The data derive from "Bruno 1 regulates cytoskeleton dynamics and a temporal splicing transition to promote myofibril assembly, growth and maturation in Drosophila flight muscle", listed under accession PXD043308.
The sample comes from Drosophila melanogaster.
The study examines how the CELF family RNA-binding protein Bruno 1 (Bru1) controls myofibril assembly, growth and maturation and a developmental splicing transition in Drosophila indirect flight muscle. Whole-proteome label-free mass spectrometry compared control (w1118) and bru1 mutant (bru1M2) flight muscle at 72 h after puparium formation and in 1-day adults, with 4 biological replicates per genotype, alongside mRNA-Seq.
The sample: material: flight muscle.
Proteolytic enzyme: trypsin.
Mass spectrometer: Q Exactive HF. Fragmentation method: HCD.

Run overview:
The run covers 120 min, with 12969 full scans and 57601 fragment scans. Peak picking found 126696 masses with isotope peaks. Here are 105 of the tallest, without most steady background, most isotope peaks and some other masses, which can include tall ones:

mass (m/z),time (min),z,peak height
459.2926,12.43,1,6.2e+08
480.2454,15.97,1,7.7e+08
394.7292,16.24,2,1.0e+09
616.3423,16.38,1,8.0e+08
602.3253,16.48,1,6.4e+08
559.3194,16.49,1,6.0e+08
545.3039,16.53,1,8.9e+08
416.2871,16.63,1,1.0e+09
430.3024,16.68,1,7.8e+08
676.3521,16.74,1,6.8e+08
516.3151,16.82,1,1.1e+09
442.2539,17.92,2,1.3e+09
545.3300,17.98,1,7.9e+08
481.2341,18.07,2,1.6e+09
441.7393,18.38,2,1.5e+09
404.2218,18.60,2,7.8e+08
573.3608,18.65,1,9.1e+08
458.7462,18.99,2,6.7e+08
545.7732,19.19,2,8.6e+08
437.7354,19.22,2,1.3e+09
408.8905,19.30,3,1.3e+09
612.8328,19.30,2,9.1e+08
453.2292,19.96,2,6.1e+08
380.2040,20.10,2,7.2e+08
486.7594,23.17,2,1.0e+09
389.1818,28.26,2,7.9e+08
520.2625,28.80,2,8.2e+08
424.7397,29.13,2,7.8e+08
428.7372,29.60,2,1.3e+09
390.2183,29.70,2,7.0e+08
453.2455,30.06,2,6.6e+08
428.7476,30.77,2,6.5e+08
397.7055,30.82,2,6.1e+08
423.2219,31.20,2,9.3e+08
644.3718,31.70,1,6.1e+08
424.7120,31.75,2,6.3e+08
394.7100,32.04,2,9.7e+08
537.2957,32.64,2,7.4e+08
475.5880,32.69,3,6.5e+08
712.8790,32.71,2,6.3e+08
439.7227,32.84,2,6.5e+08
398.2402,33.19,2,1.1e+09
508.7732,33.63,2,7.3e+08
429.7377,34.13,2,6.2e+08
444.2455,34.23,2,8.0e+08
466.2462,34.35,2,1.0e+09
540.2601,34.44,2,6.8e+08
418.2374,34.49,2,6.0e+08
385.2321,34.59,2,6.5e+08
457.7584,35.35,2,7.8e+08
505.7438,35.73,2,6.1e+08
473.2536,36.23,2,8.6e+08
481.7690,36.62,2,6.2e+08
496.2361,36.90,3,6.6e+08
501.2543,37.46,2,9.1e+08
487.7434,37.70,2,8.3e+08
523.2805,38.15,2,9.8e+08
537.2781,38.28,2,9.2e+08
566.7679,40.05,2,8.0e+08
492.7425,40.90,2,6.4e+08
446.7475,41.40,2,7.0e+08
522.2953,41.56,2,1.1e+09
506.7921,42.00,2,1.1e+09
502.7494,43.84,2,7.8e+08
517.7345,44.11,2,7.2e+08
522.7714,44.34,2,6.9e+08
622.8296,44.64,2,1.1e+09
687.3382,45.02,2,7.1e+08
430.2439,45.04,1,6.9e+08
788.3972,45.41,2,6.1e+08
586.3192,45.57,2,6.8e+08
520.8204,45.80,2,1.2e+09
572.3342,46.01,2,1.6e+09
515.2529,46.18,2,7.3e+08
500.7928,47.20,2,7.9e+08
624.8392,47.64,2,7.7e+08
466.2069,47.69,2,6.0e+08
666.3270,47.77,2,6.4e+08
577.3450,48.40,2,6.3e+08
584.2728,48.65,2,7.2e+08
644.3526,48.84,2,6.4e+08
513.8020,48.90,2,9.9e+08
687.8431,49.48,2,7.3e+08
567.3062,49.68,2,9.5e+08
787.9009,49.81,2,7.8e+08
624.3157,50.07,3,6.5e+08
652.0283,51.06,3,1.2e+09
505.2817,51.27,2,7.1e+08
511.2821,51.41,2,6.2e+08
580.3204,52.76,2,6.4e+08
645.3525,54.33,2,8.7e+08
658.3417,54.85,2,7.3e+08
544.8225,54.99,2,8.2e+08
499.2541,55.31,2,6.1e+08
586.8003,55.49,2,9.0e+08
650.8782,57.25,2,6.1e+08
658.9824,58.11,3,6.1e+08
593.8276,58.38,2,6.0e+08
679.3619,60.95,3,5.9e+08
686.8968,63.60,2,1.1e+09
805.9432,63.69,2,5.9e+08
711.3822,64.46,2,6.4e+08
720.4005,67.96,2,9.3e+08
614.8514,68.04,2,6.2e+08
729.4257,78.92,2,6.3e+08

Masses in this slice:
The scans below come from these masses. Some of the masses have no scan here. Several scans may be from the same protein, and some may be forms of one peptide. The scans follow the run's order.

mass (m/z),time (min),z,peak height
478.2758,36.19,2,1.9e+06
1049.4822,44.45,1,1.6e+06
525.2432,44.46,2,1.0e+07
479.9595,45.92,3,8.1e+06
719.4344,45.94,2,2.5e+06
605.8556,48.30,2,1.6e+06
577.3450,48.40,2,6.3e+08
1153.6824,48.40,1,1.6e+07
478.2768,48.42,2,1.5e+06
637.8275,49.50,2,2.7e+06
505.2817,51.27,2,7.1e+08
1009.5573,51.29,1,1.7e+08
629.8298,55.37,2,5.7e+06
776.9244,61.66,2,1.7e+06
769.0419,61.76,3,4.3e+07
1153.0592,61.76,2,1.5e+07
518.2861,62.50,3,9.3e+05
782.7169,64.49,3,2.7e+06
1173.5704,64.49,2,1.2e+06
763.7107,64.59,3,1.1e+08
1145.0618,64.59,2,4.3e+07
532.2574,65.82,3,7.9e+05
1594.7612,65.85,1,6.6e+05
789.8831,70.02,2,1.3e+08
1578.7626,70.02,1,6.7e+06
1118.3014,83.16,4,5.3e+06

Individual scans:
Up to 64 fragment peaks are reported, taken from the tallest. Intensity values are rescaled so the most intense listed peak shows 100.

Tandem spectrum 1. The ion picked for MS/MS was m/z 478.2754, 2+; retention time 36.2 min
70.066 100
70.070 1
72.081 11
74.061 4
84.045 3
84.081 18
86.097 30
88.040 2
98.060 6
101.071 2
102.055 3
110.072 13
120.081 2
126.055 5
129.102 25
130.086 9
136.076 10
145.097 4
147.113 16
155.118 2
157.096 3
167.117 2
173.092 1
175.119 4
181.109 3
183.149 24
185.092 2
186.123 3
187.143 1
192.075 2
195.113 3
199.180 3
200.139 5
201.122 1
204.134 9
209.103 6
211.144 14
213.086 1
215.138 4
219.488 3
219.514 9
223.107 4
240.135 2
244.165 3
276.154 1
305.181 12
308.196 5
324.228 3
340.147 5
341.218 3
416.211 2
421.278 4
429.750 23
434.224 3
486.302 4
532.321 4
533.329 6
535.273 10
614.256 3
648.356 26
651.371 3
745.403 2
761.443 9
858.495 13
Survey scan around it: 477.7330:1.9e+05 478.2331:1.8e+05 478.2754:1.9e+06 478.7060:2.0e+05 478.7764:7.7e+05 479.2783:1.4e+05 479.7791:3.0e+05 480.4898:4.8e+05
Ion assignments:
70.07  imm. P
74.06  imm. T
84.05  imm. E-H2O
84.08  imm. K-NH3
86.10  imm. L/I
102.06  imm. E
129.10  y1-H2O
130.09  y1-NH3
147.11  y1
167.12  a2
183.15  internal PI-CO
186.12  y2-H2O
187.14  internal LT-CO
195.11  b2
204.13  y2
209.10  y4-NH3²⁺
211.14  internal PI
215.14  internal LT
305.18  y3
308.20  b3
324.23  internal PIL
416.21  y4-H2O
421.28  b4
429.75  y8²⁺
434.22  y4
535.27  y5
648.36  y6
651.37  b6
761.44  y7
858.50  y8
Likeliest peptide: PPILTETGK (99%)
Source protein: Probable citrate synthase, mitochondrial (Cs1, Q9W401)

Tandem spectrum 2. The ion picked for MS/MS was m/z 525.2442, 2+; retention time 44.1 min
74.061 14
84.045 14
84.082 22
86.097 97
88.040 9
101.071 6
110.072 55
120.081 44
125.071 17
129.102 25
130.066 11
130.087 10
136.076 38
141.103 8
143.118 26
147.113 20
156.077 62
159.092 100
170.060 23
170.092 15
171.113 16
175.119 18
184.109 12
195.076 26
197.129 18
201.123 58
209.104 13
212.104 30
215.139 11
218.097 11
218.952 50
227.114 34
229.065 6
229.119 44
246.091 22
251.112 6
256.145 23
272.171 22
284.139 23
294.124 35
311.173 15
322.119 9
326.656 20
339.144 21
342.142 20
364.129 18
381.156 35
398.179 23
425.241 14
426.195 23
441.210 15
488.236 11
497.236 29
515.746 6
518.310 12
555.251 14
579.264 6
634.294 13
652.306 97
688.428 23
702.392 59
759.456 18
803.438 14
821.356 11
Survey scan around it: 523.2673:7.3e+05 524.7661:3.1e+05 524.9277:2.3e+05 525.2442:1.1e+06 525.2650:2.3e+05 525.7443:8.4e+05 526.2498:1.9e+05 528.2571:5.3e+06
Ion assignments:
88.04  imm. D
110.07  imm. H
156.08  y1
159.09  imm. W
184.11  a2
195.08  b2-NH3
209.10  y2-H2O
212.10  b2
227.11  y2
311.17  internal PNV
326.66  y6²⁺
342.14  y3
381.16  b3-NH3
398.18  b3
441.21  y4
497.24  internal PNVDA
555.25  y5
634.29  y6-H2O
652.31  y6
821.36  y7-NH3
Likeliest peptide: NPWPNVDAH (99%)
Source protein: Probable citrate synthase, mitochondrial (Cs1, Q9W401)

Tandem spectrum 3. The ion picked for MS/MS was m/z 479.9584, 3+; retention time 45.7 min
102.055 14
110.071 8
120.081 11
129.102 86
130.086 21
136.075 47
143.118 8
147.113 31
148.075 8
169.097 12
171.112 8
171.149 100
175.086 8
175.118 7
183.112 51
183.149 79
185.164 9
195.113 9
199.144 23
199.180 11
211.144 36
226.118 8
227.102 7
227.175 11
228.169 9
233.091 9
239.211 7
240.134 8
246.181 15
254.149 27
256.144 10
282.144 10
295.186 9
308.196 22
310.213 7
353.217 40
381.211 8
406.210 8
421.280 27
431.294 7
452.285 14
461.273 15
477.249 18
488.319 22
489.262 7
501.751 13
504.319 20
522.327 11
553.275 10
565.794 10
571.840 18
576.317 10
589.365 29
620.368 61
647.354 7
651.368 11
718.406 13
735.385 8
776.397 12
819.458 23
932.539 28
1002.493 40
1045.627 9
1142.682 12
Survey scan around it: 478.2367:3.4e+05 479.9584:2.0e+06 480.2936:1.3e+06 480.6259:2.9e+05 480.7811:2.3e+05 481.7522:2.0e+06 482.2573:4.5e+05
Ion assignments:
102.06  imm. E
129.10  y1-H2O
130.09  y1-NH3
147.11  y1
171.15  a2
199.14  b2
228.17  y2-H2O
246.18  y2
295.19  y5²⁺
308.20  internal PPI
421.28  internal PPIL
431.29  y3
488.32  y4
522.33  internal PPILT
571.84  y10²⁺
589.37  y5
620.37  y11²⁺
651.37  internal PPILTE
718.41  y6
819.46  y7
932.54  y8
1045.63  y9
1142.68  y10
Likeliest peptide: VVPPILTETGK[+57.0215]VK (75%) / anything else (25%)
Source protein: Probable citrate synthase, mitochondrial (Cs1, Q9W401), if the peptide is right

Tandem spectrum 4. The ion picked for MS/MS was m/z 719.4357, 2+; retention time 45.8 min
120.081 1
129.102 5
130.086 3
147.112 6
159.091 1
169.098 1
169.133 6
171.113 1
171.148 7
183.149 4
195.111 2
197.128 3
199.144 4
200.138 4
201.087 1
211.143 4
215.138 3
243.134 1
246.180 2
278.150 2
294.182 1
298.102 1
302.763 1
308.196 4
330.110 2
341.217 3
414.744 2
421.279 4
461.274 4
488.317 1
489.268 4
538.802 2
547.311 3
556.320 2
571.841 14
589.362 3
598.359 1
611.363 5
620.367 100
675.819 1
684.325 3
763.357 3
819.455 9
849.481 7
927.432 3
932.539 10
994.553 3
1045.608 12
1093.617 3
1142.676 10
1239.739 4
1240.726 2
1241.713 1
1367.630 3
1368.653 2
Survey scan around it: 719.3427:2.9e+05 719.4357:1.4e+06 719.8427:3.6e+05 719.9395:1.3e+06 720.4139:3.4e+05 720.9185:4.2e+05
Ion assignments:
129.10  y1-H2O
130.09  y1-NH3
147.11  y1
169.13  internal VP-CO
171.15  a2
183.15  internal PI-CO
195.11  internal PP
197.13  internal VP
199.14  b2
211.14  internal PI
215.14  internal LT
246.18  y2
294.18  internal VPP
308.20  internal PPI
421.28  internal PPIL
488.32  y4
571.84  y10²⁺
589.36  y5
611.36  y11-H2O²⁺
620.37  y11²⁺
819.46  y7
932.54  y8
1142.68  y10
Likeliest peptide: VVPPILTETGK[+57.0215]VK (75%) / anything else (25%)
Source protein: Probable citrate synthase, mitochondrial (Cs1, Q9W401), if the peptide is right

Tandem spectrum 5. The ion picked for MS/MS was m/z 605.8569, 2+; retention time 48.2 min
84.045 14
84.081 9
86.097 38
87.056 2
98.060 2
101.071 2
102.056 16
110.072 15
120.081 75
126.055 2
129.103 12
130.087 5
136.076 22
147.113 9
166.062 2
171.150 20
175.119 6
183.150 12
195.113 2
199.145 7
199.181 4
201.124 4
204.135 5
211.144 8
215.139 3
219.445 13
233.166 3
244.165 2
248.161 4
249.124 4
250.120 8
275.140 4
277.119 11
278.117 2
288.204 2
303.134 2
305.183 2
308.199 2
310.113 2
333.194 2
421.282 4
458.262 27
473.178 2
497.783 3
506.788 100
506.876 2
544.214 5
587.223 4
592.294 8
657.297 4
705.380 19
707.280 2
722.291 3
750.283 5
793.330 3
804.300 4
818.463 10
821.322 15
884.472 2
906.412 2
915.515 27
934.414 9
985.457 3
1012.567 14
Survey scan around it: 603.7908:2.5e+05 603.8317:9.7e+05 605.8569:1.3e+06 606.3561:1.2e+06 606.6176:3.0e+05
Compared with scan 1, this peptide measures about 255.16 Da heavier. Shared peaks include that scan's y1, y2 and y3.
Ion assignments:
84.08  imm. K-NH3
86.10  imm. L/I
129.10  y1-H2O
130.09  y1-NH3
147.11  y1
171.15  a2
183.15  internal PI-CO
195.11  internal PP
199.15  b2
204.14  y2
211.14  internal PI
215.14  internal LT
305.18  y3
308.20  internal PPI
421.28  internal PPIL
458.26  y8²⁺
497.78  y9-H2O²⁺
506.79  y9²⁺
592.29  y5
705.38  y6
818.46  y7
915.52  y8
1012.57  y9
Likeliest peptide: VVPPILTE[+57.0215]TGK (75%) / anything else (25%)
Source protein: Probable citrate synthase, mitochondrial (Cs1, Q9W401), if the peptide is right

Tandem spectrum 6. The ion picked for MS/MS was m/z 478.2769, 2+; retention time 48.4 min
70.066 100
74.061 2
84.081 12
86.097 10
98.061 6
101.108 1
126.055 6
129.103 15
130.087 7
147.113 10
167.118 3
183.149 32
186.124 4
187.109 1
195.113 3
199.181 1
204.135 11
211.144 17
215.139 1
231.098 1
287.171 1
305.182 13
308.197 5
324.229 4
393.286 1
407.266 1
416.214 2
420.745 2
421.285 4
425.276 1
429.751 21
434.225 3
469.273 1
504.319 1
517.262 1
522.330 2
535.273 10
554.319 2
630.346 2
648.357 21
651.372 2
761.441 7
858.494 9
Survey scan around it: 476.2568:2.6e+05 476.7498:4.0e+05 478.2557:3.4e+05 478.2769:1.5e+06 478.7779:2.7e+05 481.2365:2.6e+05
The same precursor as scan 1, but 12 min later. Recurring here: scan 1's y2, y3, y4, y5, y6, y7, y8 and y8²⁺.
Ion assignments:
70.07  imm. P
74.06  imm. T
84.08  imm. K-NH3
86.10  imm. L/I
101.11  imm. K
129.10  y1-H2O
130.09  y1-NH3
147.11  y1
167.12  a2
183.15  internal PI-CO
186.12  y2-H2O
187.11  y2-NH3
195.11  b2
204.14  y2
211.14  internal PI
215.14  internal LT
231.10  internal TE
287.17  y3-H2O
305.18  y3
308.20  b3
324.23  internal PIL
393.29  a4
416.21  y4-H2O
420.75  y8-H2O²⁺
421.29  b4
425.28  internal PILT
429.75  y8²⁺
434.23  y4
469.27  precursor-H2O²⁺
504.32  b5-H2O
517.26  y5-H2O
522.33  b5
535.27  y5
554.32  internal PILTE
630.35  y6-H2O
648.36  y6
651.37  b6
761.44  y7
858.49  y8
Likeliest peptide: PPILTETGK (99%)
Source protein: Probable citrate synthase, mitochondrial (Cs1, Q9W401)

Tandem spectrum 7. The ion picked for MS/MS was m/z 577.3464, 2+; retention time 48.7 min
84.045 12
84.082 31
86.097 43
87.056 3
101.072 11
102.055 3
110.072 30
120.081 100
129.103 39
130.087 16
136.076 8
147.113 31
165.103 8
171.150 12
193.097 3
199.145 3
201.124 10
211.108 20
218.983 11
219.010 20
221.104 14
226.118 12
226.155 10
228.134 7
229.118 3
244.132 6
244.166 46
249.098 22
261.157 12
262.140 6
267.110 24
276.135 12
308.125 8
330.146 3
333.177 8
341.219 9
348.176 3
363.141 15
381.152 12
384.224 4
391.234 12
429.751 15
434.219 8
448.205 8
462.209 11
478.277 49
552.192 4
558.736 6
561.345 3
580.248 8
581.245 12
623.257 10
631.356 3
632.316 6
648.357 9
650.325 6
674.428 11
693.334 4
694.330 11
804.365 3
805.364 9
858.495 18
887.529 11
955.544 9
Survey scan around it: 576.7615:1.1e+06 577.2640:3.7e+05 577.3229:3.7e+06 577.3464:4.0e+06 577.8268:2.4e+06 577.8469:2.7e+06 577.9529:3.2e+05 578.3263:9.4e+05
Relative to scan 6, this peptide measures about 198.14 Da heavier. The two peak together, so the shorter may have broken off the longer in the ion source. The peaks in common include that scan's y1, y6, y8 and y8²⁺.
Ion assignments:
84.05  imm. E-H2O
84.08  imm. K-NH3
86.10  imm. L/I
102.06  imm. E
129.10  y1-H2O
130.09  y1-NH3
147.11  y1
171.15  a2
199.15  b2
429.75  y8²⁺
478.28  y9²⁺
648.36  y6
858.50  y8
955.54  y9
Likeliest peptide: VVPPILTETGK (99%)
Source protein: Probable citrate synthase, mitochondrial (Cs1, Q9W401)

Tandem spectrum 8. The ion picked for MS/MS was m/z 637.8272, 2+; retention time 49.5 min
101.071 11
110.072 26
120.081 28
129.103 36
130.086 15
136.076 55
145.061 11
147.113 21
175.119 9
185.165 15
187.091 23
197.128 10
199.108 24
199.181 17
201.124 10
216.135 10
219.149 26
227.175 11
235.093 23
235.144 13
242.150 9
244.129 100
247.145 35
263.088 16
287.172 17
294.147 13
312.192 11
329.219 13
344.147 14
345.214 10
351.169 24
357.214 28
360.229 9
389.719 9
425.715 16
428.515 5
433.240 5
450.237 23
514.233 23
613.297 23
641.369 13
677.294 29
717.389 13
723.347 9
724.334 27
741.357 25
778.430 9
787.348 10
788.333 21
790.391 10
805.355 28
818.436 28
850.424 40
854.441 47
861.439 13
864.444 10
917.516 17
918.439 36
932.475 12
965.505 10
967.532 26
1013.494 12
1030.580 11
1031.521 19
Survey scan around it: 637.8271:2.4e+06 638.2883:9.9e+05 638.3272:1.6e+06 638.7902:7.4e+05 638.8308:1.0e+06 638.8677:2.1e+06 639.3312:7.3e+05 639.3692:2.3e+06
Ion assignments:
101.07  imm. Q
129.10  y1-H2O
130.09  y1-NH3
136.08  imm. Y
145.06  b2
147.11  y1
216.14  a3
244.13  b3
287.17  y3-CH4SO
294.15  y2
329.22  a4
351.17  y3
357.21  b4
450.24  y4-CH4SO
514.23  y4
613.30  y5-CH4SO
677.29  y5
741.36  y6-CH4SO
788.33  y6-NH3
805.36  y6
854.44  y7-CH4SO
918.44  y7
1031.52  y8
Likeliest peptide: SGVLLQYYGM[+15.9949]K (99%)
Source protein: Probable citrate synthase, mitochondrial (Cs1, Q9W401)

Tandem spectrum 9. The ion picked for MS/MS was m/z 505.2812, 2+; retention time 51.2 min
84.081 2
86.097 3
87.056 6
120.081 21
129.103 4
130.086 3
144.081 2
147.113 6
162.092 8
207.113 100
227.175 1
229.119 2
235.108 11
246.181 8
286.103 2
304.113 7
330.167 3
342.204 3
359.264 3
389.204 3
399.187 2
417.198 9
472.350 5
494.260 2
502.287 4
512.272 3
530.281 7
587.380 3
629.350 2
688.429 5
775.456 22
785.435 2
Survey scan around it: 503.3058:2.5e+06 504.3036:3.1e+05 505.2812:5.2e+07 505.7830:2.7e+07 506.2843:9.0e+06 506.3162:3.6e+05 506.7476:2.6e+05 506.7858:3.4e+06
Ion assignments:
84.08  imm. K-NH3
86.10  imm. L/I
120.08  imm. F
129.10  y1-H2O
130.09  y1-NH3
147.11  y1
207.11  a2
227.18  internal LL
229.12  internal DL
235.11  b2
246.18  y2
286.10  internal STD-H2O
304.11  internal STD
330.17  internal TDL
342.20  internal DLL
359.26  y3
417.20  internal STDL
472.35  y4
587.38  y5
688.43  y6
775.46  y7
Likeliest peptide: SFSTDLLVK (99%)
Source protein: Probable citrate synthase, mitochondrial (Cs1, Q9W401)

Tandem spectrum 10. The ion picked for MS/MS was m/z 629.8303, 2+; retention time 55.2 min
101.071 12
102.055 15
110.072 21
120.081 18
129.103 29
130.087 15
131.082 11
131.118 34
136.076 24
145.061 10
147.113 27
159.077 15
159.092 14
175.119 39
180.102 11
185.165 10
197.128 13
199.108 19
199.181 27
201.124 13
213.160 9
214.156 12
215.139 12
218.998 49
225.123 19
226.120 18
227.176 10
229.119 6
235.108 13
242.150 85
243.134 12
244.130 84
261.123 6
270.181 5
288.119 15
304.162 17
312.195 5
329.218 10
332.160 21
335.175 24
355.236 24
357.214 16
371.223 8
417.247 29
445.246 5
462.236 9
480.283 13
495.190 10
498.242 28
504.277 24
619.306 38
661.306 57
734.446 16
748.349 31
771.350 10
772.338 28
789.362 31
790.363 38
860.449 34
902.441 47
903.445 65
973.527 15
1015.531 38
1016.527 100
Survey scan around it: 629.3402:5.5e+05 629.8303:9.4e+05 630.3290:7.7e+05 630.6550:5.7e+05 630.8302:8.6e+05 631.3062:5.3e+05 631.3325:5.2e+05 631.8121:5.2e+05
Against scan 8, this peptide measures about 15.99 Da lighter. The peaks in common include scan 8's b2, b3, b4 and y1. Shifted by that mass: scan 8's y3 to 335.18, y4 to 498.24, y5 to 661.31, y6 to 789.36, y7 to 902.44.
Ion assignments:
101.07  imm. Q
129.10  y1-H2O
130.09  y1-NH3
136.08  imm. Y
145.06  b2
147.11  y1
226.12  b3-H2O
244.13  b3
270.18  internal GVL
329.22  a4
335.18  y3
355.24  internal LLQ
357.21  b4
498.24  y4
661.31  y5
772.34  y6-NH3
789.36  y6
902.44  y7
1015.53  y8
Likeliest peptide: SGVLLQYYGMK (99%)
Source protein: Probable citrate synthase, mitochondrial (Cs1, Q9W401)

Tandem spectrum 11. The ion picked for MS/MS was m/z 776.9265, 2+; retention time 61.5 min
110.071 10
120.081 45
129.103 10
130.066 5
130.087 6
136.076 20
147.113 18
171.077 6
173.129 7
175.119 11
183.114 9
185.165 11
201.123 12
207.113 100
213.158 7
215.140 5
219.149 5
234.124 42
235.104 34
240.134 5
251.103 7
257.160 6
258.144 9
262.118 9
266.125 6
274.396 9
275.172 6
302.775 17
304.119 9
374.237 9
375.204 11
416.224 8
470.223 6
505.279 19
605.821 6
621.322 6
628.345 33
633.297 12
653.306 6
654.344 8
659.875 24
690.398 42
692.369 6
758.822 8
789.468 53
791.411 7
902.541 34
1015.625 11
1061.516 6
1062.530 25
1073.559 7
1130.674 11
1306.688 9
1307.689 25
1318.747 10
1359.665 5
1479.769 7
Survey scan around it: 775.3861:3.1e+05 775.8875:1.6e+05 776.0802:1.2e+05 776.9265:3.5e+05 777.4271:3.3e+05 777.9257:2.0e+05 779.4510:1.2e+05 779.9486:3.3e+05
Relative to scan 9, this peptide measures about 543.29 Da heavier. Shared peaks include that scan's b2 and y1. Moved by the same mass: scan 9's y2 to 789.47 (y6 here), y3 to 902.54 (y7 here), y4 to 1015.63 (y8 here), y5 to 1130.67 (y9 here), y7 to 1318.75 (y11 here).
Ion assignments:
120.08  imm. F
129.10  y1-H2O
130.09  y1-NH3
147.11  y1
185.17  internal LV-CO
207.11  a2
213.16  internal LV
235.10  b2
257.16  y2-H2O
258.14  y2-NH3
275.17  y2
374.24  y3
505.28  y4
633.30  b6-H2O
659.88  y11²⁺
690.40  y5
789.47  y6
902.54  y7
1015.63  y8
1130.67  y9
1318.75  y11
Likeliest peptide: SFSTDLLVK[+57.0215]MVQK (75%) / anything else (25%)
Source protein: Probable citrate synthase, mitochondrial (Cs1, Q9W401), if the peptide is right

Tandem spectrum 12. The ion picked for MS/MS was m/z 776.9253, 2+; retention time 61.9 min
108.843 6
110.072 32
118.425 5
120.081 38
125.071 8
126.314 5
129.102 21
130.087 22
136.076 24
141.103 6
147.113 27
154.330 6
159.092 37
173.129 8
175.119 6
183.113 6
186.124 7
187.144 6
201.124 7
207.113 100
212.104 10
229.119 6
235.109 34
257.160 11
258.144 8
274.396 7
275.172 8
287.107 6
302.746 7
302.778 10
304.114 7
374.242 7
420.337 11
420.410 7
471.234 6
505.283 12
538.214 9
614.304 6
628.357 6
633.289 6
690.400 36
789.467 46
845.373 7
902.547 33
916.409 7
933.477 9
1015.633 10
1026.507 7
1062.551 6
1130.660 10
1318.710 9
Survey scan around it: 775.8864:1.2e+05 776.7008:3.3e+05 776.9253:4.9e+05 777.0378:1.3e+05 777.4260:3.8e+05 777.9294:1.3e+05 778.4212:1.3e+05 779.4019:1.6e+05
Compared with scan 9, the neutral mass is about 543.29 Da heavier. The peaks in common include that scan's b2 and y1. Moved by the same mass: scan 9's y2 to 789.47 (y6 here), y3 to 902.55 (y7 here), y4 to 1015.63 (y8 here), y5 to 1130.66 (y9 here).
Ion assignments:
120.08  imm. F
129.10  y1-H2O
130.09  y1-NH3
147.11  y1
201.12  internal DL-CO
207.11  a2
229.12  internal DL
235.11  b2
257.16  y2-H2O
258.14  y2-NH3
275.17  y2
304.11  internal STD
374.24  y3
505.28  y4
538.21  b5
633.29  b6-H2O
690.40  y5
789.47  y6
902.55  y7
1015.63  y8
1130.66  y9
Likeliest peptide: SFSTDLLVK[+57.0215]MVQK (75%) / anything else (25%)
Source protein: Probable citrate synthase, mitochondrial (Cs1, Q9W401), if the peptide is right

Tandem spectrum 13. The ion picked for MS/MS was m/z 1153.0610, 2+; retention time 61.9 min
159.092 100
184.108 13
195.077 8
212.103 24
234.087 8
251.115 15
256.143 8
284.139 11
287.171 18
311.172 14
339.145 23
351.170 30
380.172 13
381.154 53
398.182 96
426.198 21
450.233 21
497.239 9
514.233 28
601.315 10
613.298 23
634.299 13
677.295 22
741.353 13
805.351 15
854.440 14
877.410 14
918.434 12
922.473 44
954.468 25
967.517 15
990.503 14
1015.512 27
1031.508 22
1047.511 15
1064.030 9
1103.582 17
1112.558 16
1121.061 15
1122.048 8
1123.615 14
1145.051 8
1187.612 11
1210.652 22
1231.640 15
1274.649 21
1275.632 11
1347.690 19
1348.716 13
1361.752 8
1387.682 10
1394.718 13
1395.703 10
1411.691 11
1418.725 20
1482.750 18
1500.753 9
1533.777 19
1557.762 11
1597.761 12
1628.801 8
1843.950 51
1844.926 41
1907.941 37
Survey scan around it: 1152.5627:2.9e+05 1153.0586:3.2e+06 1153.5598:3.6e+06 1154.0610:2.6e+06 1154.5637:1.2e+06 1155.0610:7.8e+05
Compared with scan 8, the neutral mass is about 1030.47 Da heavier. Shared peaks include that scan's y3, y4, y5, y6, y7 and y8. Moved by the same mass: that scan's b4 to 1387.68 (b13 here).
Ion assignments:
159.09  imm. W
184.11  a2
195.08  b2-NH3
212.10  b2
256.14  internal PW-CO
284.14  internal PW
287.17  y3-CH4SO
311.17  internal PNV
351.17  y3
380.17  b3-H2O
381.15  b3-NH3
398.18  b3
426.20  internal PNVD
450.23  y4-CH4SO
497.24  internal PNVDA
514.23  y4
613.30  y5-CH4SO
634.30  internal PNVDAH
677.30  y5
741.35  y6-CH4SO
805.35  y6
854.44  y7-CH4SO
918.43  y7
922.47  y17-CH4SO²⁺
954.47  y17²⁺
1015.51  y18-CH4SO²⁺
1031.51  y8
1047.51  y18²⁺
1121.06  precursor-CH4SO²⁺
1123.62  y10-CH4SO
1187.61  y10
1210.65  y11-CH4SO
1274.65  y11
1387.68  b13
1411.69  y12
1482.75  y13
1500.75  b14
1533.78  y14-CH4SO
1597.76  y14
1628.80  b15
1907.94  y17
Likeliest peptide: NPWPNVDAHSGVLLQYYGM[+15.9949]K (99%)
Source protein: Probable citrate synthase, mitochondrial (Cs1, Q9W401)

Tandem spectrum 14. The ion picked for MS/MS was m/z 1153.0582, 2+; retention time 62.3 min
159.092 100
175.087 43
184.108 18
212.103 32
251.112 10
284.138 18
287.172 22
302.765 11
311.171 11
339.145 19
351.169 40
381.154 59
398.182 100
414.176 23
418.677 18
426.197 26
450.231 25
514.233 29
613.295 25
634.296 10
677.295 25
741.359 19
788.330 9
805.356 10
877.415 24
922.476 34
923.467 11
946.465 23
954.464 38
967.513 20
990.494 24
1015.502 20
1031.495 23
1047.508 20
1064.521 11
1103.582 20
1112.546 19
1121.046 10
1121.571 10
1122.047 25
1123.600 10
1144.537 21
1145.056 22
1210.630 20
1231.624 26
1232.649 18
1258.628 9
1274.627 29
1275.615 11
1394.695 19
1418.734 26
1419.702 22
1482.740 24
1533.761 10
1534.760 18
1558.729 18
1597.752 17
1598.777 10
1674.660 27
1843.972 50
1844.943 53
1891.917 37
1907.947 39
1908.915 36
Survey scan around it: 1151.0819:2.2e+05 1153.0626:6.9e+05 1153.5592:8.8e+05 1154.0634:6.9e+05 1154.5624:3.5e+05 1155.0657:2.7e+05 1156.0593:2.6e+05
The same precursor as scan 13 and at about the same time. The peaks in common include scan 13's y4, y5, y6, y13, y14, y17, y17²⁺ and y18²⁺.
Ion assignments:
159.09  imm. W
184.11  a2
212.10  b2
287.17  y3-CH4SO
311.17  internal PNV
351.17  y3
381.15  b3-NH3
398.18  b3
426.20  internal PNVD
450.23  y4-CH4SO
514.23  y4
613.30  y5-CH4SO
634.30  internal PNVDAH
677.30  y5
741.36  y6-CH4SO
788.33  y6-NH3
805.36  y6
954.46  y17²⁺
1015.50  y18-CH4SO²⁺
1047.51  y18²⁺
1144.54  precursor-NH3²⁺
1418.73  y13-CH4SO
1482.74  y13
1533.76  y14-CH4SO
1597.75  y14
1907.95  y17
Likeliest peptide: NPWPNVDAHSGVLLQYYGM[+15.9949]K (90%)
Source protein: Probable citrate synthase, mitochondrial (Cs1, Q9W401)

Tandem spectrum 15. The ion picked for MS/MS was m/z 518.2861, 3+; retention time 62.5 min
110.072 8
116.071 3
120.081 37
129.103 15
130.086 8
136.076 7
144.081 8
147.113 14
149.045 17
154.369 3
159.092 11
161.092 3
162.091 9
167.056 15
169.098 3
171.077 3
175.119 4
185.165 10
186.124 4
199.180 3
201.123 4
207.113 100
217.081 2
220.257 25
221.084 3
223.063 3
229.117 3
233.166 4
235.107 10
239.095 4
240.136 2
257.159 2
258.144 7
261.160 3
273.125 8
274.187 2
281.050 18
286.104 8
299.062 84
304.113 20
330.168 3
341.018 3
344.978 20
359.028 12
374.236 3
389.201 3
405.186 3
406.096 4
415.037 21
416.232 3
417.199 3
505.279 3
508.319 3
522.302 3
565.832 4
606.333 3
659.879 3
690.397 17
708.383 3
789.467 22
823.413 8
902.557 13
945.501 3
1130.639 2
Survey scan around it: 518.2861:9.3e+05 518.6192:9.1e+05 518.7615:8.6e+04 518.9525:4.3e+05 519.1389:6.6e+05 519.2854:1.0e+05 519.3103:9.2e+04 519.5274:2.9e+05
Compared with scan 9, the neutral mass is about 543.29 Da heavier. The peaks in common include scan 9's b2 and y1. Moved by the same mass: scan 9's y2 to 789.47 (y6 here), y3 to 902.56 (y7 here).
Ion assignments:
120.08  imm. F
129.10  y1-H2O
130.09  y1-NH3
147.11  y1
207.11  a2
235.11  b2
257.16  y2-H2O
258.14  y2-NH3
286.10  internal STD-H2O
304.11  internal STD
330.17  internal TDL
374.24  y3
416.23  internal VK[+57.0215]M
417.20  internal STDL
505.28  y4
508.32  y8²⁺
565.83  y9²⁺
659.88  y11²⁺
690.40  y5
789.47  y6
902.56  y7
1130.64  y9
Likeliest peptide: SFSTDLLVK[+57.0215]MVQK (75%) / anything else (25%)
Source protein: Probable citrate synthase, mitochondrial (Cs1, Q9W401), if the peptide is right

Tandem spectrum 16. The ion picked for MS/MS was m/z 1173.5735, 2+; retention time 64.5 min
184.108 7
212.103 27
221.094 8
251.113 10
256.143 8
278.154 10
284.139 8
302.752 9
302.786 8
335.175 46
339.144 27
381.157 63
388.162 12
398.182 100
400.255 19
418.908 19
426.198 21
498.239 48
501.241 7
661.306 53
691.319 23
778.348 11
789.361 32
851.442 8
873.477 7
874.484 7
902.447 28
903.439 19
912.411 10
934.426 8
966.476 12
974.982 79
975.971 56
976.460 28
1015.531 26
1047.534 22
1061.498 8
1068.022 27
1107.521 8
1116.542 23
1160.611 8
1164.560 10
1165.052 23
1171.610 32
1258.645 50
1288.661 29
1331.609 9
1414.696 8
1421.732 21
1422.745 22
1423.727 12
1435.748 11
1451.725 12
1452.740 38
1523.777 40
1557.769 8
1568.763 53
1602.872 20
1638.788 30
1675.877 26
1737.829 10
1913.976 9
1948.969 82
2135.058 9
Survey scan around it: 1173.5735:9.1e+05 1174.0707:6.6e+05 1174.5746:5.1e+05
Relative to scan 13, this peptide measures about 41.03 Da heavier. The peaks in common include that scan's b2 and b3. Shifted by that mass, divided by the ion's charge: that scan's y12 to 1452.74, y13 to 1523.78, y14 to 1638.79, y17 to 1948.97, y17²⁺ to 974.98.
Ion assignments:
184.11  a2
212.10  b2
221.09  internal YG
256.14  internal PW-CO
278.15  y2
284.14  internal PW
335.18  y3
381.16  b3-NH3
398.18  b3
426.20  internal PNVD
498.24  y4
661.31  y5
691.32  b6-NH3
789.36  y6
902.45  y7
966.48  y17-NH3²⁺
974.98  y17²⁺
1015.53  y8
1068.02  y18²⁺
1116.54  y19²⁺
1164.56  precursor-H2O²⁺
1165.05  precursor-NH3²⁺
1171.61  y10
1258.65  y11
1331.61  b12
1452.74  y12
1523.78  y13
1557.77  b14
1638.79  y14
1737.83  y15
1948.97  y17
2135.06  y18
Likeliest peptide: NPWPNVDAH[+57.0215]SGVLLQYYGMK (90%)
Source protein: Probable citrate synthase, mitochondrial (Cs1, Q9W401)

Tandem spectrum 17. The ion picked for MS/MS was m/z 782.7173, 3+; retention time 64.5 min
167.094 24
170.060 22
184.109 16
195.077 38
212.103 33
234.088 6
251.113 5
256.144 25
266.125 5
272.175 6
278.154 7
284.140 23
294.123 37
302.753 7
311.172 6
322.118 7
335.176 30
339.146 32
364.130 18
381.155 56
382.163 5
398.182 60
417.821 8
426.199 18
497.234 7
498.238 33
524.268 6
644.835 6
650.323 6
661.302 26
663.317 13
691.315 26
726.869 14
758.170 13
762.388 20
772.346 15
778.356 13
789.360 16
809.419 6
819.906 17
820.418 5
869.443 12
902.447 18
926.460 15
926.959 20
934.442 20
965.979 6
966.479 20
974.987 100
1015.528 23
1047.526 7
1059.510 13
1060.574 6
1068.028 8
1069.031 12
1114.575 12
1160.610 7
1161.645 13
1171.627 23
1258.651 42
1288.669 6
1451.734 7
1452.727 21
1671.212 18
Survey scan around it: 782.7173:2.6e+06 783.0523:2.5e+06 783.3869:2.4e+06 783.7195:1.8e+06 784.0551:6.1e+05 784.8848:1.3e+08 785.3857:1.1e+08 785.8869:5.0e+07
The same neutral mass as scan 16, at another charge and at about the same time. Recurring here: scan 16's y6, y7, y8, y10, y11, y12, y17²⁺ and y18²⁺.
Ion assignments:
184.11  a2
195.08  b2-NH3
212.10  b2
256.14  internal PW-CO
266.13  internal AH[+57.0215]
278.15  y2
284.14  internal PW
311.17  internal PNV
335.18  y3
381.16  b3-NH3
398.18  b3
426.20  internal PNVD
497.23  internal PNVDA
498.24  y4
650.32  y17³⁺
661.30  y5
691.32  b6-NH3
726.87  y12²⁺
762.39  y13²⁺
789.36  y6
819.91  y14²⁺
869.44  y15²⁺
902.45  y7
926.46  y16²⁺
926.96  y16²⁺ isotope
965.98  y17-H2O²⁺
966.48  y17-NH3²⁺
974.99  y17²⁺
1015.53  y8
1059.51  y18-NH3²⁺
1068.03  y18²⁺
1171.63  y10
1258.65  y11
1452.73  y12
Likeliest peptide: NPWPNVDAH[+57.0215]SGVLLQYYGMK (90%)
Source protein: Probable citrate synthase, mitochondrial (Cs1, Q9W401)

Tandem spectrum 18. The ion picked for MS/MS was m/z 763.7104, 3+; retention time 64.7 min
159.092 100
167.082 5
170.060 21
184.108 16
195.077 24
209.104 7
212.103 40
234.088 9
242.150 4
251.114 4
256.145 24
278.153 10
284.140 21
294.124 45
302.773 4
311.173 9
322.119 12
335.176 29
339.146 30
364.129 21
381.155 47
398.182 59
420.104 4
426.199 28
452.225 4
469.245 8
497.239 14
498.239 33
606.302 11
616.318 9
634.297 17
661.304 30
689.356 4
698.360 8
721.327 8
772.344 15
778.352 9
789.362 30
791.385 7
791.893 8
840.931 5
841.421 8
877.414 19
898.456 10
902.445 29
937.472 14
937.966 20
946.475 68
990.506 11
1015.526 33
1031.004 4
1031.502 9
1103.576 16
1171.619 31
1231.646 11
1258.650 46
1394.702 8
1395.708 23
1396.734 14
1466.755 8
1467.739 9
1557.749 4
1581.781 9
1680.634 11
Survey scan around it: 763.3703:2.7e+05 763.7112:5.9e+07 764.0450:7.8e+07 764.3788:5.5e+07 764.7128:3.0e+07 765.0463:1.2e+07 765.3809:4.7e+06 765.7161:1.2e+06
Compared with scan 17, the neutral mass is about 57.02 Da lighter. Recurring here: that scan's y3, y4, y5, y6, y7, y8, y10 and y11. Moved by the same mass, divided by the ion's charge: that scan's y12 to 1395.71, y12²⁺ to 698.36, y14²⁺ to 791.39, y15²⁺ to 840.93, y17²⁺ to 946.48.
Ion assignments:
159.09  imm. W
184.11  a2
195.08  b2-NH3
209.10  internal AH
212.10  b2
242.15  internal LQ
256.15  internal PW-CO
278.15  y2
284.14  internal PW
311.17  internal PNV
335.18  y3
381.16  b3-NH3
398.18  b3
426.20  internal PNVD
497.24  internal PNVDA
498.24  y4
634.30  internal PNVDAH
661.30  y5
689.36  y12-H2O²⁺
698.36  y12²⁺
772.34  y6-NH3
789.36  y6
791.39  y14²⁺
791.89  y14²⁺ isotope
840.93  y15²⁺
902.45  y7
937.47  y17-H2O²⁺
937.97  y17-NH3²⁺
946.48  y17²⁺
1015.53  y8
1031.00  y18-NH3²⁺
1031.50  y18-NH3²⁺ isotope
1171.62  y10
1258.65  y11
1395.71  y12
1466.76  y13
1581.78  y14
Likeliest peptide: NPWPNVDAHSGVLLQYYGMK (99%)
Source protein: Probable citrate synthase, mitochondrial (Cs1, Q9W401)

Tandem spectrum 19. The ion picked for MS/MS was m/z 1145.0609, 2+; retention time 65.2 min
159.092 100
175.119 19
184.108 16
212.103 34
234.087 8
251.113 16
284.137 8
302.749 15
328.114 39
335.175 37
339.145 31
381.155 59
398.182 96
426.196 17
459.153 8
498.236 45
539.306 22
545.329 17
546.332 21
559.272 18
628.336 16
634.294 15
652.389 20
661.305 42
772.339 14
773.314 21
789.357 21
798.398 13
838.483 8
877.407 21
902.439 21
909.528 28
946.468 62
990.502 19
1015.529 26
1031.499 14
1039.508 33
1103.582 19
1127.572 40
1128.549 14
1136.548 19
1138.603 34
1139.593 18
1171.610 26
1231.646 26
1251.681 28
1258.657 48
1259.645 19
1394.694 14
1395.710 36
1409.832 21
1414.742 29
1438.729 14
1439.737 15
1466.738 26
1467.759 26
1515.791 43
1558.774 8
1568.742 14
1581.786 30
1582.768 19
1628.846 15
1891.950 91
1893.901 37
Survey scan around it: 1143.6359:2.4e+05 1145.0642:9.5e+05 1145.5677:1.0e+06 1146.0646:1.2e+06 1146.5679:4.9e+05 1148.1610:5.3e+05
Same neutral mass as scan 18, in a different charge state. Recurring here: scan 18's y7, y8, y10, y11, y12, y13, y14 and y17²⁺.
Ion assignments:
159.09  imm. W
184.11  a2
212.10  b2
284.14  internal PW
335.18  y3
381.16  b3-NH3
398.18  b3
426.20  internal PNVD
498.24  y4
634.29  internal PNVDAH
661.31  y5
772.34  y6-NH3
789.36  y6
902.44  y7
946.47  y17²⁺
1015.53  y8
1039.51  y18²⁺
1136.55  precursor-NH3²⁺
1171.61  y10
1258.66  y11
1395.71  y12
1466.74  y13
1581.79  y14
1628.85  b15
1891.95  y17
Likeliest peptide: NPWPNVDAHSGVLLQYYGMK (99%)
Source protein: Probable citrate synthase, mitochondrial (Cs1, Q9W401)

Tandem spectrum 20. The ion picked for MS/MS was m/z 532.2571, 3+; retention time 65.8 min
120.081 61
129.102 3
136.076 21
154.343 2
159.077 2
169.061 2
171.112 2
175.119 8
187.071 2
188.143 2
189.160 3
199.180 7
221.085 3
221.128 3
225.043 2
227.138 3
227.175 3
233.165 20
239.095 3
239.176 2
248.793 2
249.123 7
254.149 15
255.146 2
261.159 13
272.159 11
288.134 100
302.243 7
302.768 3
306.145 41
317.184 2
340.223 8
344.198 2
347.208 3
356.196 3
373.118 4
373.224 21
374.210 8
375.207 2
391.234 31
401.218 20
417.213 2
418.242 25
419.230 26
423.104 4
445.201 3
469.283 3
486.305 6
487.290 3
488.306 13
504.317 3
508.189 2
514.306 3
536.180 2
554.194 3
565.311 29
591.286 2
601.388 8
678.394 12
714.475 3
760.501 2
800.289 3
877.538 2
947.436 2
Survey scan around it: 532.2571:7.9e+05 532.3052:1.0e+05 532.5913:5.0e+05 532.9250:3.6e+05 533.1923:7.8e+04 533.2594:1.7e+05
Ion assignments:
120.08  imm. F
136.08  imm. Y
175.12  y1
373.12  b3-H2O
401.22  y4-NH3
418.24  y4
536.18  b4-H2O
554.19  b4
565.31  y5
678.39  y6
800.29  b6-H2O
Likeliest peptide: EM[+15.9949]NYYTVLFGVSR (90%)
Source protein: Probable citrate synthase, mitochondrial (Cs1, Q9W401)

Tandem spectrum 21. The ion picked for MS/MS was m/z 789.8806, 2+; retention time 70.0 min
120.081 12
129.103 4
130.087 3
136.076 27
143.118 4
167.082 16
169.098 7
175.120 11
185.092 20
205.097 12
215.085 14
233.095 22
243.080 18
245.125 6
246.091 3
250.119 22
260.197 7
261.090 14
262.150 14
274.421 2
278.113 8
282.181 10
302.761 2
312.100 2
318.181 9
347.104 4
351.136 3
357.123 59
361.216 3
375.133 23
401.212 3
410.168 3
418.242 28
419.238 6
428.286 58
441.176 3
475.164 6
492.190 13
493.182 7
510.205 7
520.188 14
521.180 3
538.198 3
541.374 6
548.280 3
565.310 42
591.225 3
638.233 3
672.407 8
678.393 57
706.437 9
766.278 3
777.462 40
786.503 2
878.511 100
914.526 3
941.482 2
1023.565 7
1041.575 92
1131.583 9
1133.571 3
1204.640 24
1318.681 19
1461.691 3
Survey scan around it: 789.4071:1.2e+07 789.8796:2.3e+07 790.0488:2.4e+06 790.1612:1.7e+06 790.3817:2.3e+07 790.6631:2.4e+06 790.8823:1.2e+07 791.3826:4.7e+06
Compared with scan 20, this peptide measures about 16.00 Da lighter. Recurring here: scan 20's y1, y4, y5 and y6. Moved by the same mass: scan 20's b4 to 538.20.
Ion assignments:
120.08  imm. F
136.08  imm. Y
175.12  y1
205.10  internal FG
233.10  a2
243.08  b2-H2O
245.13  y2-NH3
246.09  internal MN
250.12  internal NY-CO
261.09  b2
262.15  y2
278.11  internal NY
318.18  internal LFG
357.12  b3-H2O
361.22  y3
375.13  b3
401.21  y4-NH3
418.24  y4
441.18  internal NYY
510.21  a4
520.19  b4-H2O
538.20  b4
548.28  y5-NH3
565.31  y5
678.39  y6
777.46  y7
878.51  y8
1023.57  y9-H2O
1041.58  y9
1204.64  y10
1318.68  y11
Likeliest peptide: EMNYYTVLFGVSR (90%)
Source protein: Probable citrate synthase, mitochondrial (Cs1, Q9W401)

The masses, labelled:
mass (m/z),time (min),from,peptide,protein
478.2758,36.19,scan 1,PPILTETGK,Cs1
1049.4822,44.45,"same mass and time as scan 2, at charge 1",NPWPNVDAH,Cs1
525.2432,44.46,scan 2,NPWPNVDAH,Cs1
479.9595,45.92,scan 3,VVPPILTETGK[+57.0215]VK (uncertain),"Cs1, if the peptide is right"
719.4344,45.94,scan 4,VVPPILTETGK[+57.0215]VK (uncertain),"Cs1, if the peptide is right"
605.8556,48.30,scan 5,VVPPILTE[+57.0215]TGK (uncertain),"Cs1, if the peptide is right"
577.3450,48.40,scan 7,VVPPILTETGK,Cs1
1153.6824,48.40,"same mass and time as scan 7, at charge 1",VVPPILTETGK,Cs1
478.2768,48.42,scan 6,PPILTETGK,Cs1
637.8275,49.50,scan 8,SGVLLQYYGM[+15.9949]K,Cs1
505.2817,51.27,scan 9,SFSTDLLVK,Cs1
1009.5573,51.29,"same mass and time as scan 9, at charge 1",SFSTDLLVK,Cs1
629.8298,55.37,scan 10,SGVLLQYYGMK,Cs1
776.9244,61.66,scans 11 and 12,SFSTDLLVK[+57.0215]MVQK (uncertain),"Cs1, if the peptide is right"
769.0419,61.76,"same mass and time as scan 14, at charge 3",NPWPNVDAHSGVLLQYYGM[+15.9949]K,Cs1
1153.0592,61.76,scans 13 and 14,NPWPNVDAHSGVLLQYYGM[+15.9949]K,Cs1
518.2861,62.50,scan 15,SFSTDLLVK[+57.0215]MVQK (uncertain),"Cs1, if the peptide is right"
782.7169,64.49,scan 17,NPWPNVDAH[+57.0215]SGVLLQYYGMK,Cs1
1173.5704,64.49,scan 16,NPWPNVDAH[+57.0215]SGVLLQYYGMK,Cs1
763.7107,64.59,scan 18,NPWPNVDAHSGVLLQYYGMK,Cs1
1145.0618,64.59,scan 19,NPWPNVDAHSGVLLQYYGMK,Cs1
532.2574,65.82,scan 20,EM[+15.9949]NYYTVLFGVSR,Cs1
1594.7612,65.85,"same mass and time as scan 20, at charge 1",EM[+15.9949]NYYTVLFGVSR,Cs1
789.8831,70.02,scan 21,EMNYYTVLFGVSR,Cs1
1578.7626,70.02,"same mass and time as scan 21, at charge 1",EMNYYTVLFGVSR,Cs1
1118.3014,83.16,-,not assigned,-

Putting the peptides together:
- Scans 1, 2, 6, 7, 8, 9, 10, 13, 14, 16, 17, 18, 19, 20 and 21: 7 peptides of Probable citrate synthase, mitochondrial (Cs1, Q9W401). These scans cover residues 384-394, 397-429 and 452-460 of its 464 residues. Scans 3, 4, 5, 11, 12 and 15 may belong here too.